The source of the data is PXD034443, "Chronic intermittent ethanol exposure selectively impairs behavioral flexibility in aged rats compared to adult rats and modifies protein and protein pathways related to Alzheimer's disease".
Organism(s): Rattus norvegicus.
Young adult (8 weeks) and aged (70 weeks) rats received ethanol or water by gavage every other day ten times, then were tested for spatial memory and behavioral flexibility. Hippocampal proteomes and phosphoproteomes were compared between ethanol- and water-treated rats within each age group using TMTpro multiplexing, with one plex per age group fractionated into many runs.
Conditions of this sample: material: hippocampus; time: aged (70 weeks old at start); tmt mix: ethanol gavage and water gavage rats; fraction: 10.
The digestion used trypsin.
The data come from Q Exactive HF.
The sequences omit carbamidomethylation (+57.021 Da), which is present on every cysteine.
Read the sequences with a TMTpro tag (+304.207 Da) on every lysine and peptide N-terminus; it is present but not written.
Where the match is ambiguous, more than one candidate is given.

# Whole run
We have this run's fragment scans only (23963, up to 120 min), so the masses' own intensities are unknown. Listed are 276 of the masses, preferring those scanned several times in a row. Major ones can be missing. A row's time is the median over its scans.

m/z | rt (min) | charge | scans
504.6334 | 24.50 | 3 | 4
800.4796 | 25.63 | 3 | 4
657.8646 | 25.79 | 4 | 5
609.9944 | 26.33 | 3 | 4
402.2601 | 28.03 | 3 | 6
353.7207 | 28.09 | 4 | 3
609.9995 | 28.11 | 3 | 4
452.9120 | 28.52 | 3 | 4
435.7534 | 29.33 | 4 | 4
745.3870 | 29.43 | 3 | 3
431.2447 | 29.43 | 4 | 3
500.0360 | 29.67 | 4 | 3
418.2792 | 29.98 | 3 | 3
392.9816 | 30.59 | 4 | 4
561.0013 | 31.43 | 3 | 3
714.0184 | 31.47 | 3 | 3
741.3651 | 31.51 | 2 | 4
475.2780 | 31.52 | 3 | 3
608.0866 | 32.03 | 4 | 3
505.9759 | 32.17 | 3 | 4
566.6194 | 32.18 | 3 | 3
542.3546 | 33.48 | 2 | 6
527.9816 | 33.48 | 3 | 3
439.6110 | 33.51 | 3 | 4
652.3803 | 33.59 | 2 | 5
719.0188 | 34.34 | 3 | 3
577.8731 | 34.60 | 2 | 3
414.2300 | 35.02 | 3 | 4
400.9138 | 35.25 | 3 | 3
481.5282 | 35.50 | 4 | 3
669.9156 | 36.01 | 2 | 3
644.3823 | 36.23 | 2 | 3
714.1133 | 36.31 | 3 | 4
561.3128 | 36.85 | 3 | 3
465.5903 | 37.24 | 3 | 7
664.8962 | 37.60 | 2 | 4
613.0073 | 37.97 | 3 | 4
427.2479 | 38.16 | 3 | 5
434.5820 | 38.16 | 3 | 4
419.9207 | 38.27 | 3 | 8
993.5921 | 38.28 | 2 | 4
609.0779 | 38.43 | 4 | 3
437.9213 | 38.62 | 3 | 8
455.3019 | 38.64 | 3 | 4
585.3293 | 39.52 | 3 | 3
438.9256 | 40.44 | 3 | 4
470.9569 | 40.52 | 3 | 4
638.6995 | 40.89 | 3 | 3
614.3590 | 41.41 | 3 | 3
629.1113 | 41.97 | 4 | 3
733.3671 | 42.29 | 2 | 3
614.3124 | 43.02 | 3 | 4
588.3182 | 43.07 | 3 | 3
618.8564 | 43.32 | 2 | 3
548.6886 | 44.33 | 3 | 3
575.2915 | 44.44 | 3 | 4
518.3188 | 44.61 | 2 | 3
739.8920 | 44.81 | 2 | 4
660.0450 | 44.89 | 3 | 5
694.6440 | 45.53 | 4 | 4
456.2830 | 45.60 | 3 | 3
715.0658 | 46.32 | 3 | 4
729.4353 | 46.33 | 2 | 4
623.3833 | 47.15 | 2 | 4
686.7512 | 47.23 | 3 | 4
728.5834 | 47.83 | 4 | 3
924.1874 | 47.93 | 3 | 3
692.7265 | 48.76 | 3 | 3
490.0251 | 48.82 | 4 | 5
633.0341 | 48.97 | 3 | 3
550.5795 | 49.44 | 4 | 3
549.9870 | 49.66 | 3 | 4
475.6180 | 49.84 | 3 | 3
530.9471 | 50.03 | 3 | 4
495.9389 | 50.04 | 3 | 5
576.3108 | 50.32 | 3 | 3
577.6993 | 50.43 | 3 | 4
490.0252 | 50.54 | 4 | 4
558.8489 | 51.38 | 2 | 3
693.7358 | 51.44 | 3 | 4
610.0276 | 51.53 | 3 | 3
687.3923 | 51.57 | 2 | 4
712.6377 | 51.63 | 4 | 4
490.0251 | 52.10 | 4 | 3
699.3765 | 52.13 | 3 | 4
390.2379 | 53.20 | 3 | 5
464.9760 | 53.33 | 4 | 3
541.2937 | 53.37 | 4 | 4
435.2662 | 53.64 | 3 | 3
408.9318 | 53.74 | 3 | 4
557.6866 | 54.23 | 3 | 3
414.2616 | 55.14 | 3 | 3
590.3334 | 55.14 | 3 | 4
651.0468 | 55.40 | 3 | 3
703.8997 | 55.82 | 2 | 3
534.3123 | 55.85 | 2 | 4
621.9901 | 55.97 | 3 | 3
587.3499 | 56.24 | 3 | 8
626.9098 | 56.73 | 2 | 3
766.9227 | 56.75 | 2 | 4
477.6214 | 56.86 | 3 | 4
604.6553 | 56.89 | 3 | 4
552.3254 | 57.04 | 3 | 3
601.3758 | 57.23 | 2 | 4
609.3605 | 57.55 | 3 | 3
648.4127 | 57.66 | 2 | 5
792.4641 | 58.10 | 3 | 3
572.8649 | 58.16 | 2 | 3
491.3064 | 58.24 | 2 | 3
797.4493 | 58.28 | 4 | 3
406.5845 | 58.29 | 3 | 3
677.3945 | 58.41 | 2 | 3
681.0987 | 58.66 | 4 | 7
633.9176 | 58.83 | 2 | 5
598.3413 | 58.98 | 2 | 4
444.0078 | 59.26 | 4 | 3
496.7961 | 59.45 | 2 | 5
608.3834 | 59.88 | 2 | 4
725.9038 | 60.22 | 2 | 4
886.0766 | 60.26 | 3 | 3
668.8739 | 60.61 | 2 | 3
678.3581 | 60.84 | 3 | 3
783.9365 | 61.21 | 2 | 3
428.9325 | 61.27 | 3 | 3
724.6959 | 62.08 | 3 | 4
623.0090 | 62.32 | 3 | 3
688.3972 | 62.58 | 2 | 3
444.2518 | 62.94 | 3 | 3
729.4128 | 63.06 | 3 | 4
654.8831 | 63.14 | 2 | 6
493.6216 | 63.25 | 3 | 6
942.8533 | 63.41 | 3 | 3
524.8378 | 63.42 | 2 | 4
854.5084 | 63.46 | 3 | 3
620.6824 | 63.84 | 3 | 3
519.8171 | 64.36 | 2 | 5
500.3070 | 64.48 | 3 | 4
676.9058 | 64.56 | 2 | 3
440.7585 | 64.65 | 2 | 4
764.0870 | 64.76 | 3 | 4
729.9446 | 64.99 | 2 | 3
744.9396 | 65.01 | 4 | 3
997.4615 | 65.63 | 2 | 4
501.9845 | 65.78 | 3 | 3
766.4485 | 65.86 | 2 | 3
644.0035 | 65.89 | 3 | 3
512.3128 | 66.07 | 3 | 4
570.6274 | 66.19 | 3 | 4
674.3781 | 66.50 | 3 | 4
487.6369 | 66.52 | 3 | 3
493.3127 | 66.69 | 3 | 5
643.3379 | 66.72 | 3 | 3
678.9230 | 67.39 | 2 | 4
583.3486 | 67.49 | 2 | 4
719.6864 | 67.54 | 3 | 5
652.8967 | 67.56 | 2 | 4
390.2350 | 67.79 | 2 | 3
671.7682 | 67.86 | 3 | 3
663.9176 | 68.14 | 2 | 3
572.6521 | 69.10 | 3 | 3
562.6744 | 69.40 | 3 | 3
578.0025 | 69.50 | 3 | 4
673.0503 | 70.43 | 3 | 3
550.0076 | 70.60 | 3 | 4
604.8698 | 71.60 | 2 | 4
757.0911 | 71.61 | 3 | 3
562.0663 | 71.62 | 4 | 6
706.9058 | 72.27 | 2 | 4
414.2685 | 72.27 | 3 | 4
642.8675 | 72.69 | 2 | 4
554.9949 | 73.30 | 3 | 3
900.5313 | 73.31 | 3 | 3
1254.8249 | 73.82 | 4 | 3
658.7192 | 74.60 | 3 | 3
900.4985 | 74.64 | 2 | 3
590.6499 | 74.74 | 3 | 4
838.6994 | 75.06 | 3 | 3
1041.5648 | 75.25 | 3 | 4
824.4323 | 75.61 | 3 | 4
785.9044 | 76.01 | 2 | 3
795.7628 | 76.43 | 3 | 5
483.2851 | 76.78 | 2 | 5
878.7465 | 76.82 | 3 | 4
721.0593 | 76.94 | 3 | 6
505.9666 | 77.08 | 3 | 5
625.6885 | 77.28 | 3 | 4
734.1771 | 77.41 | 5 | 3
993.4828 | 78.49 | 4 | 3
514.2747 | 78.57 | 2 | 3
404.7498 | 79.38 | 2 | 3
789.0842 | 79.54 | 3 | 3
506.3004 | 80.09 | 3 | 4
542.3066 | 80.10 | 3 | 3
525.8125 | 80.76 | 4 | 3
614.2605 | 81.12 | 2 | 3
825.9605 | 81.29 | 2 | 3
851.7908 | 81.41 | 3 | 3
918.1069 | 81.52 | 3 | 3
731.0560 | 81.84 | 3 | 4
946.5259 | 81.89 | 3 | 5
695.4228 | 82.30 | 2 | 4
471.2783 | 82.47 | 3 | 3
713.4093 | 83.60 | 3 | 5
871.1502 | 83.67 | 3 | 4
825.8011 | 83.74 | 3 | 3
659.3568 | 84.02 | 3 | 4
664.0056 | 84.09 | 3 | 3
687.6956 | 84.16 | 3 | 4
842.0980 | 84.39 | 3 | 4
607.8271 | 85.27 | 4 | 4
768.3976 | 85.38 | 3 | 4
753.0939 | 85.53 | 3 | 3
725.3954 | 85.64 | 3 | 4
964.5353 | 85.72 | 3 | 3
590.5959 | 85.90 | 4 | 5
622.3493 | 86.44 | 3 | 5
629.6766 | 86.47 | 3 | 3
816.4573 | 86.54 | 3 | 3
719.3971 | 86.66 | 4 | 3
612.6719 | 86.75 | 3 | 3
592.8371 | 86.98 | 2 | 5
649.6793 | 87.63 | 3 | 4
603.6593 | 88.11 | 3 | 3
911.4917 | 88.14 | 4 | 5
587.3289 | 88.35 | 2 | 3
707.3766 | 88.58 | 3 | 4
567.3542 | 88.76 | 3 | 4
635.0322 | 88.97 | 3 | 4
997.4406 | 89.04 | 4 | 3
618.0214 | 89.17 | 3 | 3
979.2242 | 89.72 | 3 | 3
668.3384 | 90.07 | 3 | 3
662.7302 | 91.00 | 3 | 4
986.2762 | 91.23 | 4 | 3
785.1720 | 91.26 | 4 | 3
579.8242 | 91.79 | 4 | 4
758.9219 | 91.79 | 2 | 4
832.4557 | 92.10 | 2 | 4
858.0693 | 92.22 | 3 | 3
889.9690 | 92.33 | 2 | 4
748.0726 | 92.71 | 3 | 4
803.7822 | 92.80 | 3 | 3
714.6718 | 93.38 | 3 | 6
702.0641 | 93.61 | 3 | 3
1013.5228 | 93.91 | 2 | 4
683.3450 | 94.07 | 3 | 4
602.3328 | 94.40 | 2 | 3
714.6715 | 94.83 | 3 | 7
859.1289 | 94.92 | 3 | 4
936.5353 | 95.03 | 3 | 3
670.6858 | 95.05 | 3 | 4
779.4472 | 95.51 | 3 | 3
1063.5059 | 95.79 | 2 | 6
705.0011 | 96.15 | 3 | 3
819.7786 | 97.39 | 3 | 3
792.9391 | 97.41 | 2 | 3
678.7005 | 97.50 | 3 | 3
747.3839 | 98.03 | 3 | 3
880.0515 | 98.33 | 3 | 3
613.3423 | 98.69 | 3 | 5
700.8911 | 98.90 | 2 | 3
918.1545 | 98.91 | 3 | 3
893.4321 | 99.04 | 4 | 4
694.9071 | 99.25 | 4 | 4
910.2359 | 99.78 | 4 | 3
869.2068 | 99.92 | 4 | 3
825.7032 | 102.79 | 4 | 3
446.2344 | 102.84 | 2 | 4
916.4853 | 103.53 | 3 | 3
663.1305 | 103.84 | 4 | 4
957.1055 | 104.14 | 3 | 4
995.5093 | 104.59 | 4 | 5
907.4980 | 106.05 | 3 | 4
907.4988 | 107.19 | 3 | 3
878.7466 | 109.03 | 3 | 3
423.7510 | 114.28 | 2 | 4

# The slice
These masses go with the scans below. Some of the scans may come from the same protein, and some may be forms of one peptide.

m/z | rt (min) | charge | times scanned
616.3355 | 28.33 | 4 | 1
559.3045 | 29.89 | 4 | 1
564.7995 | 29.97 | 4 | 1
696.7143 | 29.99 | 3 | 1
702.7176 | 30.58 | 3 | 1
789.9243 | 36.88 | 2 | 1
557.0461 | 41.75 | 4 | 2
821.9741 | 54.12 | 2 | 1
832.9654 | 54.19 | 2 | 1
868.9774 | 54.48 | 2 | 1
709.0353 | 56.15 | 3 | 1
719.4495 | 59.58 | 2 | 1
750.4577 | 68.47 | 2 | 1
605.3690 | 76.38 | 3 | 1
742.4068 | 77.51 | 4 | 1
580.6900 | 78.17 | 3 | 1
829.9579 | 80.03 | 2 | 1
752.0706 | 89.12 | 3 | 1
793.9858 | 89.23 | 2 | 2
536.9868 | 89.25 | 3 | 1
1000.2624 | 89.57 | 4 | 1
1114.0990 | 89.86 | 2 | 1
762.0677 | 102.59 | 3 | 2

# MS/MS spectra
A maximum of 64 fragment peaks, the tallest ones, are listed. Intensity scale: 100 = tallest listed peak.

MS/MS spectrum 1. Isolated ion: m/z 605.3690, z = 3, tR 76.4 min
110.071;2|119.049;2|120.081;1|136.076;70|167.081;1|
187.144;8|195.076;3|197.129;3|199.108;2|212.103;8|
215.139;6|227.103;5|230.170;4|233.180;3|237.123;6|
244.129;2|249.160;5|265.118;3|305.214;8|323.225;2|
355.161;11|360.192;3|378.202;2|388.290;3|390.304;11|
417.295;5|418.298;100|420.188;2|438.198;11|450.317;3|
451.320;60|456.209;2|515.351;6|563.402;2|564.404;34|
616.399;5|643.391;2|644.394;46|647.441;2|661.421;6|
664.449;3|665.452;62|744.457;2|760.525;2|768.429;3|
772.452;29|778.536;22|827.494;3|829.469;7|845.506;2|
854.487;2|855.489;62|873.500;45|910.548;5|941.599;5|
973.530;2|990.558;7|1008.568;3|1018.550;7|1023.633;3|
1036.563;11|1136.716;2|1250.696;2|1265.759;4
Proposed sequence: IPEQTYITLK
Assignment confidence: 99%
Also possible: none found
Interpreted peaks:
ion	m/z
imm. Y	136.076
int(IT-CO)	187.144
int(IT-H2O)	197.129
int(PE-CO)	199.108
int(IT)	215.139
int(PE)	227.103
int(TY-CO)	237.123
int(TY)	265.118
cleaved tag	305.214
int(PEQ)	355.161
int(TYI-H2O)	360.192
int(TYI)	378.202
a1	390.304
b1	418.298
y1	451.320
int(PEQT)	456.209
b2	515.351
y2	564.404
a3	616.399
b3	644.394
y3-H2O	647.441
y3	665.452
a4	744.457
y4-H2O	760.525
b4	772.452
y4	778.536
a5	845.506
b5-H2O	855.489
b5	873.500
y5	941.599
a6	1008.568
b6-H2O	1018.550
b6	1036.563
b8	1250.696

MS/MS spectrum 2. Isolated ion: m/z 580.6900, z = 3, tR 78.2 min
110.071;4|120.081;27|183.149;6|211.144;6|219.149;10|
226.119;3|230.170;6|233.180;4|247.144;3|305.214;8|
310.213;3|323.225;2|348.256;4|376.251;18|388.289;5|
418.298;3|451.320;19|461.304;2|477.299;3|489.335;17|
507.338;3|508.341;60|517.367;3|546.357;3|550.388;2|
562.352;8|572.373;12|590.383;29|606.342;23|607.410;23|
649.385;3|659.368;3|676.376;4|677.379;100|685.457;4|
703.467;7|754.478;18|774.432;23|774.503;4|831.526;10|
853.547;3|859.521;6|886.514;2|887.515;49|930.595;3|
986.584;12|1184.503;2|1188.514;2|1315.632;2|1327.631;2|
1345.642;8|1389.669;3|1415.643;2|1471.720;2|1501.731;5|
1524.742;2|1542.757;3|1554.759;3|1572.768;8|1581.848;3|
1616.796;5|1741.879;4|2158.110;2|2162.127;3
Proposed sequence: ATEAPLVFVGK
Assignment confidence: 99%
Also possible: none found
Interpreted peaks:
ion	m/z
imm. F	120.081
int(PL-CO)	183.149
int(PL)	211.144
int(VF-CO)	219.149
int(VF)	247.144
cleaved tag	305.214
int(PLV)	310.213
a1	348.256
b1	376.251
y1	451.320
b2	477.299
y2	508.341
y3-NH3	590.383
b3	606.342
y3	607.410
a4	649.385
b4-H2O	659.368
b4	677.379
y4	754.478
b5	774.432
y5	853.547
a6	859.521
b6	887.515
b7	986.584

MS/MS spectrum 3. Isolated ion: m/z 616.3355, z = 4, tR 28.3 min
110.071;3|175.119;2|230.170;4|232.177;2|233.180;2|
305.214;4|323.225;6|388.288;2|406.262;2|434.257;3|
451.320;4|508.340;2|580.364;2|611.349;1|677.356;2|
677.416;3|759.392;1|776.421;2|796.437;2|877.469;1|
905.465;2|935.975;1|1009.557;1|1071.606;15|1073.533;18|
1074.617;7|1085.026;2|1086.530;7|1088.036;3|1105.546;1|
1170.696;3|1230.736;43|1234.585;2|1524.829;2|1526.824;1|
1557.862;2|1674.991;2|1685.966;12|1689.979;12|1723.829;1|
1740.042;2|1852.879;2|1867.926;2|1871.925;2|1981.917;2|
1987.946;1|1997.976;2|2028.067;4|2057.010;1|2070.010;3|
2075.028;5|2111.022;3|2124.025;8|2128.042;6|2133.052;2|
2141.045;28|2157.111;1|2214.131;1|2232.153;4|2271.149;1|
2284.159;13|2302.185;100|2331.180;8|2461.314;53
Proposed sequence: EARDEAEEKSEEK
Assignment confidence: 90%
Also possible: none found
Interpreted peaks:
ion	m/z
cleaved tag	305.214
a1	406.262
b1	434.257
y1	451.320
y2	580.364
b4-NH3	759.392
b4	776.421
y4	796.437
b10++	877.469
b5	905.465
b7	1105.546
b8	1234.585
y8	1557.862

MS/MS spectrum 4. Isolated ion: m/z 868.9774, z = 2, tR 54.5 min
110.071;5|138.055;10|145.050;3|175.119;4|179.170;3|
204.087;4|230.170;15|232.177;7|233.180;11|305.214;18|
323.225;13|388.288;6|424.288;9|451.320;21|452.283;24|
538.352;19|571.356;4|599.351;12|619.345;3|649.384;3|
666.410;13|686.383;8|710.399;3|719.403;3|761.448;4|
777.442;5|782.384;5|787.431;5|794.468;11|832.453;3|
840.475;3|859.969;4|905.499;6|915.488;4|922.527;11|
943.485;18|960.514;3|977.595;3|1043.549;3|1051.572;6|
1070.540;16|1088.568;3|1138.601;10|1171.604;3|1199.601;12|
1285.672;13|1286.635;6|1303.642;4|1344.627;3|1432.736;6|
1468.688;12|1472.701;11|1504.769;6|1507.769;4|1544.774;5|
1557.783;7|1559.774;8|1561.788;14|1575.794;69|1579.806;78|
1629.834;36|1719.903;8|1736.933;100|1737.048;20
Proposed sequence: FFSEQQQSK
Assignment confidence: 99%
Also possible: none found
Interpreted peaks:
ion	m/z
cleaved tag	305.214
a1	424.288
y1	451.320
b1	452.283
y2	538.352
a2	571.356
b2	599.351
y3-NH3	649.384
y3	666.410
b3	686.383
y4-NH3	777.442
y4	794.468
precursor-H2O++	859.969
y5-NH3	905.499
a5	915.488
y5	922.527
b5	943.485
y6	1051.572
y7	1138.601
a7	1171.604
b7	1199.601
y8	1285.672
b8	1286.635

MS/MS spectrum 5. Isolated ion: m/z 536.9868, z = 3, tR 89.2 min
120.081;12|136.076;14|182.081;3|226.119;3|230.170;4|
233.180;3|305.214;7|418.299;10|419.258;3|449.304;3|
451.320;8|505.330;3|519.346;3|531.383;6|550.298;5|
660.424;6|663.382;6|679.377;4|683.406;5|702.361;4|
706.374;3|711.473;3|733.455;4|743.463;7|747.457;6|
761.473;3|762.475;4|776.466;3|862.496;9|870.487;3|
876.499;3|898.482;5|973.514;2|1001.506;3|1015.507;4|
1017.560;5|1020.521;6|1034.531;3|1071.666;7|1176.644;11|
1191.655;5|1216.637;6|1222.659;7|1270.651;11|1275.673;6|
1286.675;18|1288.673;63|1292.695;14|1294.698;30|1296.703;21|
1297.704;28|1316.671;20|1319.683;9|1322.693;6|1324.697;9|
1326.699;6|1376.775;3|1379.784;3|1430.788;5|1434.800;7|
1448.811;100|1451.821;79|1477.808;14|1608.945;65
Proposed sequence: LSLEEFIK, carrying a sodium ion in place of a proton (+21.982 Da) at an undetermined site
Assignment confidence: 40%
Also possible: none found
Interpreted peaks:
ion	m/z
imm. F	120.081
cleaved tag	305.214
b1	418.299
y1	451.320
b2	505.330
y3	711.473
b4	747.457
y4	862.496
a5	870.487
b5	898.482
y7	1191.655
precursor	1608.945

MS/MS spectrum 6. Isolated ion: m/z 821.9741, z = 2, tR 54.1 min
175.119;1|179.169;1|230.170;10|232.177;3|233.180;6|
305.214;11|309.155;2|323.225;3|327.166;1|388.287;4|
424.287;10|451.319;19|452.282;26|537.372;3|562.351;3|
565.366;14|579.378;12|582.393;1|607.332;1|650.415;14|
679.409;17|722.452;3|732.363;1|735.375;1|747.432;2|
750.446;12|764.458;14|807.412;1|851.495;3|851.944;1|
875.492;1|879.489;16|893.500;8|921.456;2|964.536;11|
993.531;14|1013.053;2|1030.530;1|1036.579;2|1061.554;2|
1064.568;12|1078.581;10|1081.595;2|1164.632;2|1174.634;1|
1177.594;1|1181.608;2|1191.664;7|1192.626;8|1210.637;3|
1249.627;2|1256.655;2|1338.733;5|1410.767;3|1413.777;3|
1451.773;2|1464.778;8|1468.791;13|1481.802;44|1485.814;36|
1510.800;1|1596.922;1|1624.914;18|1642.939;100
Proposed sequence: FLNAENAQK
Assignment confidence: 90%
Also possible: FINAENAQK, 5%
These differ only by I and L, which have the same mass.
Interpreted peaks (top candidate):
ion	m/z
cleaved tag	305.214
a1	424.287
y1	451.319
b1	452.282
a2	537.372
y2-NH3	562.351
b2	565.366
y2	579.378
y3	650.415
b3	679.409
a4	722.452
y4-NH3	747.432
b4	750.446
y4	764.458
a5	851.495
y5-H2O	875.492
b5	879.489
y5	893.500
y6	964.536
b6	993.531
a7	1036.579
y7-NH3	1061.554
b7	1064.568
y7	1078.581
a8	1164.632
y8	1191.664
b8	1192.626
precursor	1642.939

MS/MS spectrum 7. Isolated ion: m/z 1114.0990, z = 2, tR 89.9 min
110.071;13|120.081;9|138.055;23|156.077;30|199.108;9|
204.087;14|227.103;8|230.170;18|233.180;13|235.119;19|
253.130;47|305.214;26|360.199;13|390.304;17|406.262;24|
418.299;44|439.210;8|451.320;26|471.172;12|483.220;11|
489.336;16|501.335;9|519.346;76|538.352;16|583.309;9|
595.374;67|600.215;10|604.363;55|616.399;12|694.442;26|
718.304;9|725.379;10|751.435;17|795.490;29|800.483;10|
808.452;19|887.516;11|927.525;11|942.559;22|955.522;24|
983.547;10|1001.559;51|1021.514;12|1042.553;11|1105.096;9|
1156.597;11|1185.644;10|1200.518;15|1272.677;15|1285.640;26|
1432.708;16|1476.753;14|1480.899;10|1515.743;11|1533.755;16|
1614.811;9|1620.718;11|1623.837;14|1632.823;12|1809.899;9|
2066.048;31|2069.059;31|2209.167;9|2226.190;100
Proposed sequence: IADFGFSNEFTVGSK
Assignment confidence: 99%
Also possible: none found
Interpreted peaks:
ion	m/z
imm. F	120.081
cleaved tag	305.214
a1	390.304
b1	418.299
y1	451.320
b2	489.336
y2	538.352
y3	595.374
b3	604.363
y4	694.442
b4	751.435
y5	795.490
b5	808.452
a6	927.525
y6	942.559
b6	955.522
b7	1042.553
precursor-H2O++	1105.096
b8	1156.597
y8	1185.644
y9	1272.677
b9	1285.640
b10	1432.708
y11	1476.753
b11-H2O	1515.743
b11	1533.755
b12-H2O	1614.811
y12	1623.837
b12	1632.823
y14	1809.899

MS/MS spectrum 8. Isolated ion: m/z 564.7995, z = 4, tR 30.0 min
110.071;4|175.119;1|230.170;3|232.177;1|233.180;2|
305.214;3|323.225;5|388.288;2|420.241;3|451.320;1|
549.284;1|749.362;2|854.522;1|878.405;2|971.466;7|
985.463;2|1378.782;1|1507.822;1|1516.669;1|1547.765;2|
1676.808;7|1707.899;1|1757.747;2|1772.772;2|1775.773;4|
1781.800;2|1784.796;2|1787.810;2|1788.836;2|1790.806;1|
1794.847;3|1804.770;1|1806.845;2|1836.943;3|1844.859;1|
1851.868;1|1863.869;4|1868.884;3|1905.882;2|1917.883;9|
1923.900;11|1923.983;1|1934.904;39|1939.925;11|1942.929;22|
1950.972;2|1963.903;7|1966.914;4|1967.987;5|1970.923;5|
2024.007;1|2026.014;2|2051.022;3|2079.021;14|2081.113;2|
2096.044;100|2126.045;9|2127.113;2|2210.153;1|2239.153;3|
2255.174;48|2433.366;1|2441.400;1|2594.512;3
Proposed sequence: DEAEEKSEEKQ with a sodium ion in place of a proton (+21.982 Da) (unlocalised)
Assignment confidence: 30%
Also possible: none found
Interpreted peaks:
ion	m/z
cleaved tag	305.214
b1	420.241
b2	549.284
b4	749.362
b5	878.405
y6	1378.782
y7	1507.822
y9	1707.899
y10	1836.943

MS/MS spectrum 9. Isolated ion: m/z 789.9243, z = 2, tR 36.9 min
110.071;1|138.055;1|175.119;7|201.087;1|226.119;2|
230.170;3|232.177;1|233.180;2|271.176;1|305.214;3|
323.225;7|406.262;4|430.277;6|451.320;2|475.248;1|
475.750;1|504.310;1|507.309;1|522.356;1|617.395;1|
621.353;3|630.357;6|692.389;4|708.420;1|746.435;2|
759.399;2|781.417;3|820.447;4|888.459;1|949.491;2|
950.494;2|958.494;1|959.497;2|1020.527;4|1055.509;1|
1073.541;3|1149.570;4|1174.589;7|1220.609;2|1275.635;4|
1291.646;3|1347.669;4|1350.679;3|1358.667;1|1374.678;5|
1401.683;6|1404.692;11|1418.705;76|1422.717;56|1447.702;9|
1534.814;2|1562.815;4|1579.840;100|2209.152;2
Proposed sequence: TTNAQEAEAAIR
Assignment confidence: 90%
Also possible: none found
Interpreted peaks:
ion	m/z
y1	175.119
y2-NH3	271.176
cleaved tag	305.214
b1	406.262
y4	430.277
b2	507.309
b3	621.353
y6	630.357
b4	692.389
y7	759.399
precursor-NH3++	781.417
b5	820.447
b6	949.491
y9	958.494
b7	1020.527
y10-NH3	1055.509
b8	1149.570
b9	1220.609
b10	1291.646

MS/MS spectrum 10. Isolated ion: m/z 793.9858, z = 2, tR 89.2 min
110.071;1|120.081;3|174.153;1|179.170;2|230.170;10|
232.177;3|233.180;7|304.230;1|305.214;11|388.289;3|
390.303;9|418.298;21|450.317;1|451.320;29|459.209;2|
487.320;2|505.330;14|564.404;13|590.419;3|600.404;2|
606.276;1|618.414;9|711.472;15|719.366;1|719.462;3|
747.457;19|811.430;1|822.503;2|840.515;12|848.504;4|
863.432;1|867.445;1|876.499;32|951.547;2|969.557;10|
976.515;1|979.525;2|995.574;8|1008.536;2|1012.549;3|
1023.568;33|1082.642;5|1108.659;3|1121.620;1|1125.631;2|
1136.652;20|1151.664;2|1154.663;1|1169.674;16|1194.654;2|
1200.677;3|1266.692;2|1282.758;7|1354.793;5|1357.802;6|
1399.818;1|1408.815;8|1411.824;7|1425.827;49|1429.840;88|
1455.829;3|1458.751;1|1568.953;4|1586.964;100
Proposed sequence: LSLEEFIK
Assignment confidence: 99%
Also possible: none found
Interpreted peaks:
ion	m/z
imm. F	120.081
cleaved tag	305.214
a1	390.303
b1	418.298
y1	451.320
int(SLEE)	459.209
b2-H2O	487.320
b2	505.330
y2	564.404
a3	590.419
b3-H2O	600.404
b3	618.414
y3	711.472
a4	719.462
b4	747.457
y4-H2O	822.503
y4	840.515
a5	848.504
b5	876.499
y5-H2O	951.547
y5	969.557
a6	995.574
b6	1023.568
y6	1082.642
a7	1108.659
b7	1136.652
y7-H2O	1151.664
y7	1169.674
precursor	1586.964

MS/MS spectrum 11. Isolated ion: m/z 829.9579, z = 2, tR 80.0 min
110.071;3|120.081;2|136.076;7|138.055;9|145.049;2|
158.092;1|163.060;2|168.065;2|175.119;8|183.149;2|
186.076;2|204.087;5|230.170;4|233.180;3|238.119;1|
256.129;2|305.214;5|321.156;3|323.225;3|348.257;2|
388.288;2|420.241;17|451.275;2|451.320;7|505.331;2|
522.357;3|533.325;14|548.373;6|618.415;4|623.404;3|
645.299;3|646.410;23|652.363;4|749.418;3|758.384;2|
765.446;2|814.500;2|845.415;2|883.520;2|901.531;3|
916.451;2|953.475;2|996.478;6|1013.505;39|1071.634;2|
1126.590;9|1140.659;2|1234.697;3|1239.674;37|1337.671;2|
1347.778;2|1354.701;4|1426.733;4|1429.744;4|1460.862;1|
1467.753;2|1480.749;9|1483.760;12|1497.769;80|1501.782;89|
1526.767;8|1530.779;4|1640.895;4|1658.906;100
Proposed sequence: DLLPASLGSYYR
Assignment confidence: 99%
Also possible: none found
Interpreted peaks:
ion	m/z
imm. Y	136.076
y1-NH3	158.092
y1	175.119
int(PAS-H2O)	238.119
int(PAS)	256.129
cleaved tag	305.214
y2-NH3	321.156
b1	420.241
a2	505.331
b2	533.325
a3	618.415
y5	645.299
b3	646.410
y6	758.384
b5	814.500
y7	845.415
b6-H2O	883.520
b6	901.531
y8	916.451
y9-NH3	996.478
y9	1013.505
b8	1071.634
y10	1126.590
b9-H2O	1140.659
y11	1239.674
precursor	1658.906

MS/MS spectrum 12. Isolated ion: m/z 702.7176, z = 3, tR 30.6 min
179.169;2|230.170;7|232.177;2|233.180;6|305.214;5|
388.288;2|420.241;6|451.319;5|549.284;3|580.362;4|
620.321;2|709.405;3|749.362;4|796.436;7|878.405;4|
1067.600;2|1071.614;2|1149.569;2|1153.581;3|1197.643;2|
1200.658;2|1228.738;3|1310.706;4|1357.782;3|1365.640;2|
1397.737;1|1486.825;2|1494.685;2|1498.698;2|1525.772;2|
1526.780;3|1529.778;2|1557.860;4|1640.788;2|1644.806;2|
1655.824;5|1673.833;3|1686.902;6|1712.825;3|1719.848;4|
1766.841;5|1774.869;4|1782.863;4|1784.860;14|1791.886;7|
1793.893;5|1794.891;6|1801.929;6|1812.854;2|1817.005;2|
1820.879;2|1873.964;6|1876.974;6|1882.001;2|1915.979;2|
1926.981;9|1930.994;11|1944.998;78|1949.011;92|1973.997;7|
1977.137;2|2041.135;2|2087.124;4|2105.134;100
Compared with scan 3, the neutral mass is about 356.18 Da lighter. Recurring here: scan 3's y1, y2, y4 and y8. Shifted by that mass: that scan's b4 to 420.241 (b1 here), b5 to 549.284 (b2 here), b7 to 749.362 (b4 here), b8 to 878.405 (b5 here).
Proposed sequence: DEAEEKSEEK
Assignment confidence: 90%
Also possible: none found
Interpreted peaks:
ion	m/z
cleaved tag	305.214
b1	420.241
y1	451.319
b2	549.284
y2	580.362
b3	620.321
y3	709.405
b4	749.362
y4	796.436
b5	878.405
y5	1228.738
b6	1310.706
y6	1357.782
b7	1397.737
y7	1486.825
b8	1526.780
y8	1557.860
b9	1655.824
y9	1686.902

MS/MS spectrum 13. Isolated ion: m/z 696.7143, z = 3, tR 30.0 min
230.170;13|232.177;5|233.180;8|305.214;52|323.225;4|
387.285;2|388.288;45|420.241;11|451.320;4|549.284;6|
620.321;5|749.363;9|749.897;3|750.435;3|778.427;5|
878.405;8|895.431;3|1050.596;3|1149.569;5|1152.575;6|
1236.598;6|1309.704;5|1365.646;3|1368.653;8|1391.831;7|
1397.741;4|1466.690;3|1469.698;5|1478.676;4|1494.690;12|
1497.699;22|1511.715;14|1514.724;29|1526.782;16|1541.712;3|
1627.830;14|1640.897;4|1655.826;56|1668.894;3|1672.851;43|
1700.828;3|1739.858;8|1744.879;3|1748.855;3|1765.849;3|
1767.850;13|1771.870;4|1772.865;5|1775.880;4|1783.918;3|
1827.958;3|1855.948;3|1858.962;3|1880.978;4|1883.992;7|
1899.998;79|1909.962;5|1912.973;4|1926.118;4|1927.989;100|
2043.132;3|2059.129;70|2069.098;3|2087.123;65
Proposed sequence: DEAEEKSEE[Dehydrated]K
Assignment confidence: 30%
Also possible: DEAEEKSE[Dehydrated]EK, 5%
Positional isomers that this scan does not fully resolve.
Interpreted peaks (top candidate):
ion	m/z
cleaved tag	305.214
b1	420.241
y1	451.320
b2	549.284
b3	620.321
b4	749.363
y4	778.427
b5	878.405
b7	1397.741
b8	1526.782
y9	1668.894

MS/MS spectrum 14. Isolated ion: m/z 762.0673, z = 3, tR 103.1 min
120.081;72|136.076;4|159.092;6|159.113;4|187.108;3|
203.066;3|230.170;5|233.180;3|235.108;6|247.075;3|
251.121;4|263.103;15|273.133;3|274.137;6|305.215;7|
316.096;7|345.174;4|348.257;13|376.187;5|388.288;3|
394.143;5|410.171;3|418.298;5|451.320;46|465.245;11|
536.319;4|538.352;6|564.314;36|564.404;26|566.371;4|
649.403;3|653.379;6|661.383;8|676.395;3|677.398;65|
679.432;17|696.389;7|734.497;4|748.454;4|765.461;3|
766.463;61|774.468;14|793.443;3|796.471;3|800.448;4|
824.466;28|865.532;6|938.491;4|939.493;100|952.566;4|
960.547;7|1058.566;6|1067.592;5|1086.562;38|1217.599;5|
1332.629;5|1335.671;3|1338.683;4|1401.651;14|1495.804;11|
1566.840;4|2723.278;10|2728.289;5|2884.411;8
Proposed sequence: CVLFDFMDSVSDLK
Assignment confidence: 99%
Also possible: none found
Interpreted peaks:
ion	m/z
imm. F	120.081
int(SV-CO)	159.113
int(SV)	187.108
int(DS)	203.066
int(FD-CO)	235.108
int(MD)	247.075
int(FD)	263.103
cleaved tag	305.215
int(LFD)	376.187
int(DFM)	394.143
int(FDF)	410.171
y1	451.320
b1	465.245
a2	536.319
b2	564.314
y2	564.404
a3	649.403
b3	677.398
y3	679.432
y4-H2O	748.454
y4	766.463
a4	796.471
b4	824.466
y5	865.532
b5	939.493
y6	952.566
a6	1058.566
y7	1067.592
b6	1086.562
b7	1217.599
b8	1332.629
b9-H2O	1401.651

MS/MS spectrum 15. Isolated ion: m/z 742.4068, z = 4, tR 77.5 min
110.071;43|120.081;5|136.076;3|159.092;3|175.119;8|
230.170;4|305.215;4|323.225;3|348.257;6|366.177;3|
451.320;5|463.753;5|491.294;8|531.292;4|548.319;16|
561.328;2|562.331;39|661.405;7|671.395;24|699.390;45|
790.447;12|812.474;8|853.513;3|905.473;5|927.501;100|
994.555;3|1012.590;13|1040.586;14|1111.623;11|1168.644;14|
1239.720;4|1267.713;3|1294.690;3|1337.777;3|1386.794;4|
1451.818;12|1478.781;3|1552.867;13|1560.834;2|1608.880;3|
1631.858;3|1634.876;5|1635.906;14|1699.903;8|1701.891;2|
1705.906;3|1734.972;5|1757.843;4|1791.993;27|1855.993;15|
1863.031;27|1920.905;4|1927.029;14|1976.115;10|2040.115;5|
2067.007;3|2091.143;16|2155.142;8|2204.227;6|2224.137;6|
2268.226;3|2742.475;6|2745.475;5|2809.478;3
Proposed sequence: WAHLDIAGVM[Oxidation]TNKDEIPYLR
Assignment confidence: 99%
Also possible: none found
Interpreted peaks:
ion	m/z
imm. H	110.071
imm. Y	136.076
imm. W	159.092
y1	175.119
cleaved tag	305.215
int(HLD)	366.177
b1	491.294
y4-NH3	531.292
y4	548.319
b2	562.331
y5	661.405
a3	671.395
b3	699.390
y6	790.447
b4	812.474
y7	905.473
b5	927.501
a6	1012.590
b6	1040.586
b7	1111.623
b8	1168.644
a9	1239.720
b9	1267.713
y8	1337.777
y9	1451.818
y10	1552.867
y11-CH4SO	1635.906
y11	1699.903
y12-CH4SO	1734.972
y13-CH4SO	1791.993
y13	1855.993
y14-CH4SO	1863.031
y14	1927.029
y15-CH4SO	1976.115
y15	2040.115
y16-CH4SO	2091.143
y16	2155.142
y17-CH4SO	2204.227
y17	2268.226

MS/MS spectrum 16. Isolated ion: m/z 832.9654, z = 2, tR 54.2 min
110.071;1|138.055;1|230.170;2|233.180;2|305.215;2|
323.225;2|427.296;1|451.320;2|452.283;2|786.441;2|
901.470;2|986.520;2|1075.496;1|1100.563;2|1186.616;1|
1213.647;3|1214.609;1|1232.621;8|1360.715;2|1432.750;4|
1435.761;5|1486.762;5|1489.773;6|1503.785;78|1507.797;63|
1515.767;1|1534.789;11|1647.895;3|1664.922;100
Proposed sequence: FLNAENAQK with a sodium ion in place of a proton (+21.982 Da) (unlocalised)
Assignment confidence: 40%
Also possible: none found
Interpreted peaks:
ion	m/z
cleaved tag	305.215
y1	451.320
b1	452.283
b5	901.470
y6	986.520
y7	1100.563
a8	1186.616
y8	1213.647
b8	1214.609
precursor	1664.922

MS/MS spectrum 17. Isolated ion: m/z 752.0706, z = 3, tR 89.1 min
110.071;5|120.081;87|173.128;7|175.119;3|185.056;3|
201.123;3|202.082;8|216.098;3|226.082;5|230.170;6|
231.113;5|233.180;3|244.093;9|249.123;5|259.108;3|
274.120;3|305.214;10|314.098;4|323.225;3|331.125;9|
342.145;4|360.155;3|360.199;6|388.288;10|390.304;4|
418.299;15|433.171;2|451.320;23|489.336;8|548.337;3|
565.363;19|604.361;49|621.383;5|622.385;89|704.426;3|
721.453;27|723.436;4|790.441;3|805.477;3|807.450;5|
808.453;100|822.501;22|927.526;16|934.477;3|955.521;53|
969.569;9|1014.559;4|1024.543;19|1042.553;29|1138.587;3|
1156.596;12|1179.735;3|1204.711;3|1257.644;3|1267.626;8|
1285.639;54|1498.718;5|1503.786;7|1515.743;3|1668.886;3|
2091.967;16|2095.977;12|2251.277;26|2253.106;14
Proposed sequence: IADFGFSNEFTVGNK
Assignment confidence: 99%
Also possible: none found
Interpreted peaks:
ion	m/z
imm. F	120.081
int(TV-CO)	173.128
int(TV)	201.123
int(SN)	202.082
int(NE-CO)	216.098
int(NE-H2O)	226.082
int(FT-H2O)	231.113
int(NE)	244.093
int(FT)	249.123
cleaved tag	305.214
int(SNE)	331.125
a1	390.304
b1	418.299
y1	451.320
b2	489.336
y2-NH3	548.337
y2	565.363
b3	604.361
y3	622.385
y4-NH3	704.426
y4	721.453
b5-H2O	790.441
y5-NH3	805.477
b5	808.453
y5	822.501
a6	927.526
b6	955.521
y6	969.569
a7	1014.559
b7-H2O	1024.543
b7	1042.553
b8-H2O	1138.587
b8	1156.596
a9	1257.644
b9-H2O	1267.626
b9	1285.639
y11	1503.786
b11-H2O	1515.743

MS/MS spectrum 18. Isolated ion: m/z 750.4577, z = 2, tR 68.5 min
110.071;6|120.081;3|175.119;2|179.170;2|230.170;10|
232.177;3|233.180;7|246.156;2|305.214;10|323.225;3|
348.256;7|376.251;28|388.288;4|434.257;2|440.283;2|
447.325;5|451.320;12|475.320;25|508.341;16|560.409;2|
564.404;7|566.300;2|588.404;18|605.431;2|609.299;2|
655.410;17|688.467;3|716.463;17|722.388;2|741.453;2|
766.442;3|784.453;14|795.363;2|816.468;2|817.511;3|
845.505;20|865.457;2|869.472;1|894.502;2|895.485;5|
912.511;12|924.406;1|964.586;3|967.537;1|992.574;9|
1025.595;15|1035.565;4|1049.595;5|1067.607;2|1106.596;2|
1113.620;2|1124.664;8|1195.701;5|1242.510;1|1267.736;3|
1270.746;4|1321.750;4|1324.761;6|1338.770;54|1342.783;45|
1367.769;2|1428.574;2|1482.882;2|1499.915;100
Proposed sequence: AVLQEFGK
Assignment confidence: 99%
Also possible: none found
Interpreted peaks:
ion	m/z
imm. F	120.081
cleaved tag	305.214
a1	348.256
b1	376.251
a2	447.325
y1	451.320
b2	475.320
y2	508.341
a3	560.409
b3	588.404
y3	655.410
a4	688.467
b4	716.463
precursor-H2O++	741.453
y4-H2O	766.442
y4	784.453
a5	817.511
b5	845.505
y5-H2O	894.502
y5-NH3	895.485
y5	912.511
b6	992.574
y6	1025.595
b7	1049.595
y7	1124.664
precursor	1499.915

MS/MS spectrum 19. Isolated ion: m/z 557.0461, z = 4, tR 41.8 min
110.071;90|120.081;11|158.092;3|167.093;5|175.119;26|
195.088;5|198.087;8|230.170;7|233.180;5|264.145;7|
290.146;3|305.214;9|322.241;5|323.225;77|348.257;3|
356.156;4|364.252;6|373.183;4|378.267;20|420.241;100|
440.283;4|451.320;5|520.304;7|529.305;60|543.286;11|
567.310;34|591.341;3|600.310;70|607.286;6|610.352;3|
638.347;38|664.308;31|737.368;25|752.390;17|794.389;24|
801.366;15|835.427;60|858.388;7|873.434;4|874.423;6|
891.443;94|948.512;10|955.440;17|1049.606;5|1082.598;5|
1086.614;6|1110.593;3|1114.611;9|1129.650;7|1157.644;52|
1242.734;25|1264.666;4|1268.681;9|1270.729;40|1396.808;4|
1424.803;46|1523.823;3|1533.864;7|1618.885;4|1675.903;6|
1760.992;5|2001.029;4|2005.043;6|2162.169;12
Proposed sequence: unidentified

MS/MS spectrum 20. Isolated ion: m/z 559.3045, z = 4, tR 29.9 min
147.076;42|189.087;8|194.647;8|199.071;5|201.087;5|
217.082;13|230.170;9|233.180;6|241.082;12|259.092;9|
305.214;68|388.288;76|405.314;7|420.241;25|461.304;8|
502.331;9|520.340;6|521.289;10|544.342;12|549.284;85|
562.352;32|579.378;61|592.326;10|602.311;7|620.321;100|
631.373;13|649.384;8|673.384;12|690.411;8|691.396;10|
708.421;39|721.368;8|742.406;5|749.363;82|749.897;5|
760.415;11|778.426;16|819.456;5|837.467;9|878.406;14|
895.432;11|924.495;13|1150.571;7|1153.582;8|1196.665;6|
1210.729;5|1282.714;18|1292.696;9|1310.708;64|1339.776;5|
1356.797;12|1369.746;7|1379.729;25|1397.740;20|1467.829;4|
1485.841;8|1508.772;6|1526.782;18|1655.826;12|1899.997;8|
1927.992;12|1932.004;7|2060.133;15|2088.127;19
Against scan 12, this peptide measures about 128.06 Da heavier. Shared peaks include scan 12's b2, b3, b4, b5, b6, b7, b8 and b9. Moved by the same mass: scan 12's y1 to 579.378 (y2 here), y2 to 708.421 (y3 here), y3 to 837.467 (y4 here), y4 to 924.495 (y5 here), y5 to 1356.797 (y6 here).
Proposed sequence: DEAEEKSEEKQ
Assignment confidence: 99%
Also possible: none found
Interpreted peaks:
ion	m/z
y1	147.076
int(SE-CO)	189.087
int(SE-H2O)	199.071
int(EA)	201.087
int(SE)	217.082
int(EE-H2O)	241.082
int(EE)	259.092
cleaved tag	305.214
b1	420.241
int(KS-H2O)	502.331
int(KS)	520.340
a2	521.289
b2	549.284
y2-NH3	562.352
y2	579.378
a3	592.326
b3-H2O	602.311
b3	620.321
int(EKS-H2O)	631.373
int(EKS)	649.384
y3-H2O	690.411
y3-NH3	691.396
y3	708.421
a4	721.368
b4	749.363
int(EEKS)	778.426
y4-H2O	819.456
y4	837.467
b5	878.406
y5	924.495
a6	1282.714
b6-H2O	1292.696
b6	1310.708
y6-NH3	1339.776
y6	1356.797
a7	1369.746
b7-H2O	1379.729
b7	1397.740
y7-H2O	1467.829
y7	1485.841
b8-H2O	1508.772
b8	1526.782
b9	1655.826
a10	2060.133
b10	2088.127

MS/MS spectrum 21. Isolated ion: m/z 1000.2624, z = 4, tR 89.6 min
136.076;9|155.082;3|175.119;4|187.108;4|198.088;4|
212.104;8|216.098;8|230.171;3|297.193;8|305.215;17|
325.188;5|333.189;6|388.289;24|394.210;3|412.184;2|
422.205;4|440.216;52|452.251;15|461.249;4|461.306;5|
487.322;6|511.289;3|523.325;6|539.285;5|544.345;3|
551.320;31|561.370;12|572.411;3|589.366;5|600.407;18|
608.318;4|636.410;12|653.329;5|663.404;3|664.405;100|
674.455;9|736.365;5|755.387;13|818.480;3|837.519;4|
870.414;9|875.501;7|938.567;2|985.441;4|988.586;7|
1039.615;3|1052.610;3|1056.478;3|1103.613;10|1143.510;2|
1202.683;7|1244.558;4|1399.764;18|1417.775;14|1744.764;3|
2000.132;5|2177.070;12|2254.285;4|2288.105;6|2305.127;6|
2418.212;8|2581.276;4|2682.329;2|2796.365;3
Proposed sequence: M[Oxidation]VIPGGIDVNTYLQKPSQGMTSADDFFQGTR
Assignment confidence: 99%
Also possible: none found
Interpreted peaks:
ion	m/z
imm. Y	136.076
int(PG)	155.082
y1	175.119
int(NT-H2O)	198.088
int(PGG)	212.104
int(NT)	216.098
cleaved tag	305.215
int(IPGG)	325.188
y3	333.189
int(PGGID)	440.216
b1	452.251
y4	461.249
b2-CH4SO	487.322
a2	523.325
int(PGGIDV)	539.285
b2	551.320
int(QK)	561.370
b3-CH4SO	600.407
y5	608.318
a3	636.410
b3	664.405
int(LQK)	674.455
y6	755.387
b5	818.480
int(YLQK)	837.519
y7	870.414
b6	875.501
y8	985.441
b7	988.586
b8-CH4SO	1039.615
y9	1056.478
b8	1103.613
y10	1143.510
b9	1202.683
y11	1244.558
b11-H2O	1399.764
b11	1417.775
y16	1744.764
y17	2177.070
b15	2254.285
y18-NH3	2288.105
y18	2305.127
y19	2418.212
y20	2581.276
y21	2682.329
y22	2796.365

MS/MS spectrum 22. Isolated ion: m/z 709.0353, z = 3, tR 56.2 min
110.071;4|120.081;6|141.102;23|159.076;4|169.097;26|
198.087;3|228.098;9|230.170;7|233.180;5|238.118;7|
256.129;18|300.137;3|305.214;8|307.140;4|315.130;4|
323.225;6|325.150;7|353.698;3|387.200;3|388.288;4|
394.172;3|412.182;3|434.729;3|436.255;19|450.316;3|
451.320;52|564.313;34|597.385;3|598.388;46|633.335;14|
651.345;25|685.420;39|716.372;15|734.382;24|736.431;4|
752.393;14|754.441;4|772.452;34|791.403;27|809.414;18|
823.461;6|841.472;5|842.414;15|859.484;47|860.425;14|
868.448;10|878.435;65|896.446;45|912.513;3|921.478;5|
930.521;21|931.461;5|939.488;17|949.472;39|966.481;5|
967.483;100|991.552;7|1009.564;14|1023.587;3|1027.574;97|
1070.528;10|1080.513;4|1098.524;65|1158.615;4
Proposed sequence: MQSTGSAMPASSSFK
Assignment confidence: 99%
Also possible: none found
Interpreted peaks:
ion	m/z
imm. F	120.081
int(PA-CO)	141.102
int(TG)	159.076
int(PA)	169.097
int(PAS-H2O)	238.118
int(PAS)	256.129
int(AMP)	300.137
cleaved tag	305.214
b1	436.255
y1	451.320
b2	564.313
y2	598.388
b3-H2O	633.335
b3	651.345
y3	685.420
b4-H2O	734.382
b4	752.393
y4-H2O	754.441
y4	772.452
b5-H2O	791.403
b5	809.414
y5-H2O	841.472
y5	859.484
a6	868.448
b6-H2O	878.435
b6	896.446
y6-H2O	912.513
y6	930.521
a7	939.488
b7-H2O	949.472
b7	967.483
y7-H2O	1009.564
y7	1027.574
a8	1070.528
b8-H2O	1080.513
b8	1098.524
y8	1158.615

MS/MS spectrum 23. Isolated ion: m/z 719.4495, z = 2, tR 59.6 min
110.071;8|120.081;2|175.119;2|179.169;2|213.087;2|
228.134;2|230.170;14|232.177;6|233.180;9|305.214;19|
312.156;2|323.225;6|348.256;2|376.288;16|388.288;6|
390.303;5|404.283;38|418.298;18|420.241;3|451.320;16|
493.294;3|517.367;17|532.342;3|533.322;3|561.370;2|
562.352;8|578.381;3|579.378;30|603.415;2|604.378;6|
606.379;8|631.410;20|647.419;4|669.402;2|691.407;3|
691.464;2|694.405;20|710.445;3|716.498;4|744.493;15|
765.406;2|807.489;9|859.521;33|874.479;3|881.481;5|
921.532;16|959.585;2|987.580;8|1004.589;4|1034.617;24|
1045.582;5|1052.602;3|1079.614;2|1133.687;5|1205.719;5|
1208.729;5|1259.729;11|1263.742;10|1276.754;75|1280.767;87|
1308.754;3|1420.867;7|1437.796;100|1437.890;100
Proposed sequence: VLNIDQK
Assignment confidence: 99%
Also possible: none found
Interpreted peaks:
ion	m/z
cleaved tag	305.214
a1	376.288
b1	404.283
y1	451.320
b2	517.367
y2-H2O	561.370
y2-NH3	562.352
y2	579.378
a3	603.415
b3	631.410
y3	694.405
precursor-H2O++	710.445
a4	716.498
b4	744.493
y4	807.489
b5	859.521
y5	921.532
a6	959.585
b6	987.580
y6	1034.617
precursor	1437.890

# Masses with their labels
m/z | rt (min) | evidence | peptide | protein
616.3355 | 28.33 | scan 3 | EARDEAEEKSEEK | Ranbp1
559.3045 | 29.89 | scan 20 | DEAEEKSEEKQ | Ranbp1
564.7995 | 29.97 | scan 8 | DEAEEKSEEKQ + a sodium ion in place of a proton (+21.982 Da) (site open) (only a guess) | Ranbp1, if the peptide is right
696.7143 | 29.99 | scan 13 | DEAEEKSEE[Dehydrated]K (only a guess) | Ranbp1, if the peptide is right
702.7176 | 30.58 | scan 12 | DEAEEKSEEK | Ranbp1
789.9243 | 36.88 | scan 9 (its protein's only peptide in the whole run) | TTNAQEAEAAIR | Synj2 (rests on one peptide)
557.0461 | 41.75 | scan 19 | unknown | -
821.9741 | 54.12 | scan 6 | FLNAENAQK | Ranbp1
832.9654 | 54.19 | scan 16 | FLNAENAQK + a sodium ion in place of a proton (+21.982 Da) (site open) (only a guess) | Ranbp1, if the peptide is right
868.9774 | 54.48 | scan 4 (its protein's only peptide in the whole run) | FFSEQQQSK | Prrc2c (rests on one peptide)
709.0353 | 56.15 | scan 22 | MQSTGSAMPASSSFK | Cep170
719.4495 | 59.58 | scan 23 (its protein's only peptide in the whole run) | VLNIDQK | Zbtb8os (rests on one peptide)
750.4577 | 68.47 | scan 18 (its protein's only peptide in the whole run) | AVLQEFGK | Dhrs7 (rests on one peptide)
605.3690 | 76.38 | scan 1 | IPEQTYITLK | Cep170
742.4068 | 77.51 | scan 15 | WAHLDIAGVM[Oxidation]TNKDEIPYLR | Lap3
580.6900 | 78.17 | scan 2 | ATEAPLVFVGK | Lap3
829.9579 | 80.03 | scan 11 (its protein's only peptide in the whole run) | DLLPASLGSYYR | Ptprg (rests on one peptide)
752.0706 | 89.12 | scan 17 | IADFGFSNEFTVGNK | Mark1
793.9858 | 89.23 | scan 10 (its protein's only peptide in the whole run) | LSLEEFIK | Hpcal1 (rests on one peptide)
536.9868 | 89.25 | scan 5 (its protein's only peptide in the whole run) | LSLEEFIK, carrying a sodium ion in place of a proton (+21.982 Da) at an undetermined site (only a guess) | Hpcal1, if the peptide is right (rests on one peptide)
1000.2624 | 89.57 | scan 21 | M[Oxidation]VIPGGIDVNTYLQKPSQGMTSADDFFQGTR | Crmp1
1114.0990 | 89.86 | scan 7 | IADFGFSNEFTVGSK | a variant or close relative of Mark1
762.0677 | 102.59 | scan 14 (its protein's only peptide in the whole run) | CVLFDFMDSVSDLK | Ppp2r5a (rests on one peptide)

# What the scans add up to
- Scans 1 and 22: 2 peptides of Centrosomal protein 170 (Cep170, A0A0G2K315). These scans cover residues 73-82 and 1320-1334 of its 1650 residues.
- Scans 2 and 15: 2 peptides of Cytosol aminopeptidase (Lap3, Q68FS4). These scans cover residues 272-282 and 477-496 of its 519 residues.
- Scans 3, 6, 12 and 20: 4 peptides of RAN binding protein 1 (Ranbp1, D4A2G9). These scans cover residues 158-166 and 206-219 of its 219 residues. Scans 8, 13 and 16 may belong here too.
- Scans 7 and 17: 2 peptides of Serine/threonine-protein kinase MARK1 (Mark1, O08678) or of its close relatives.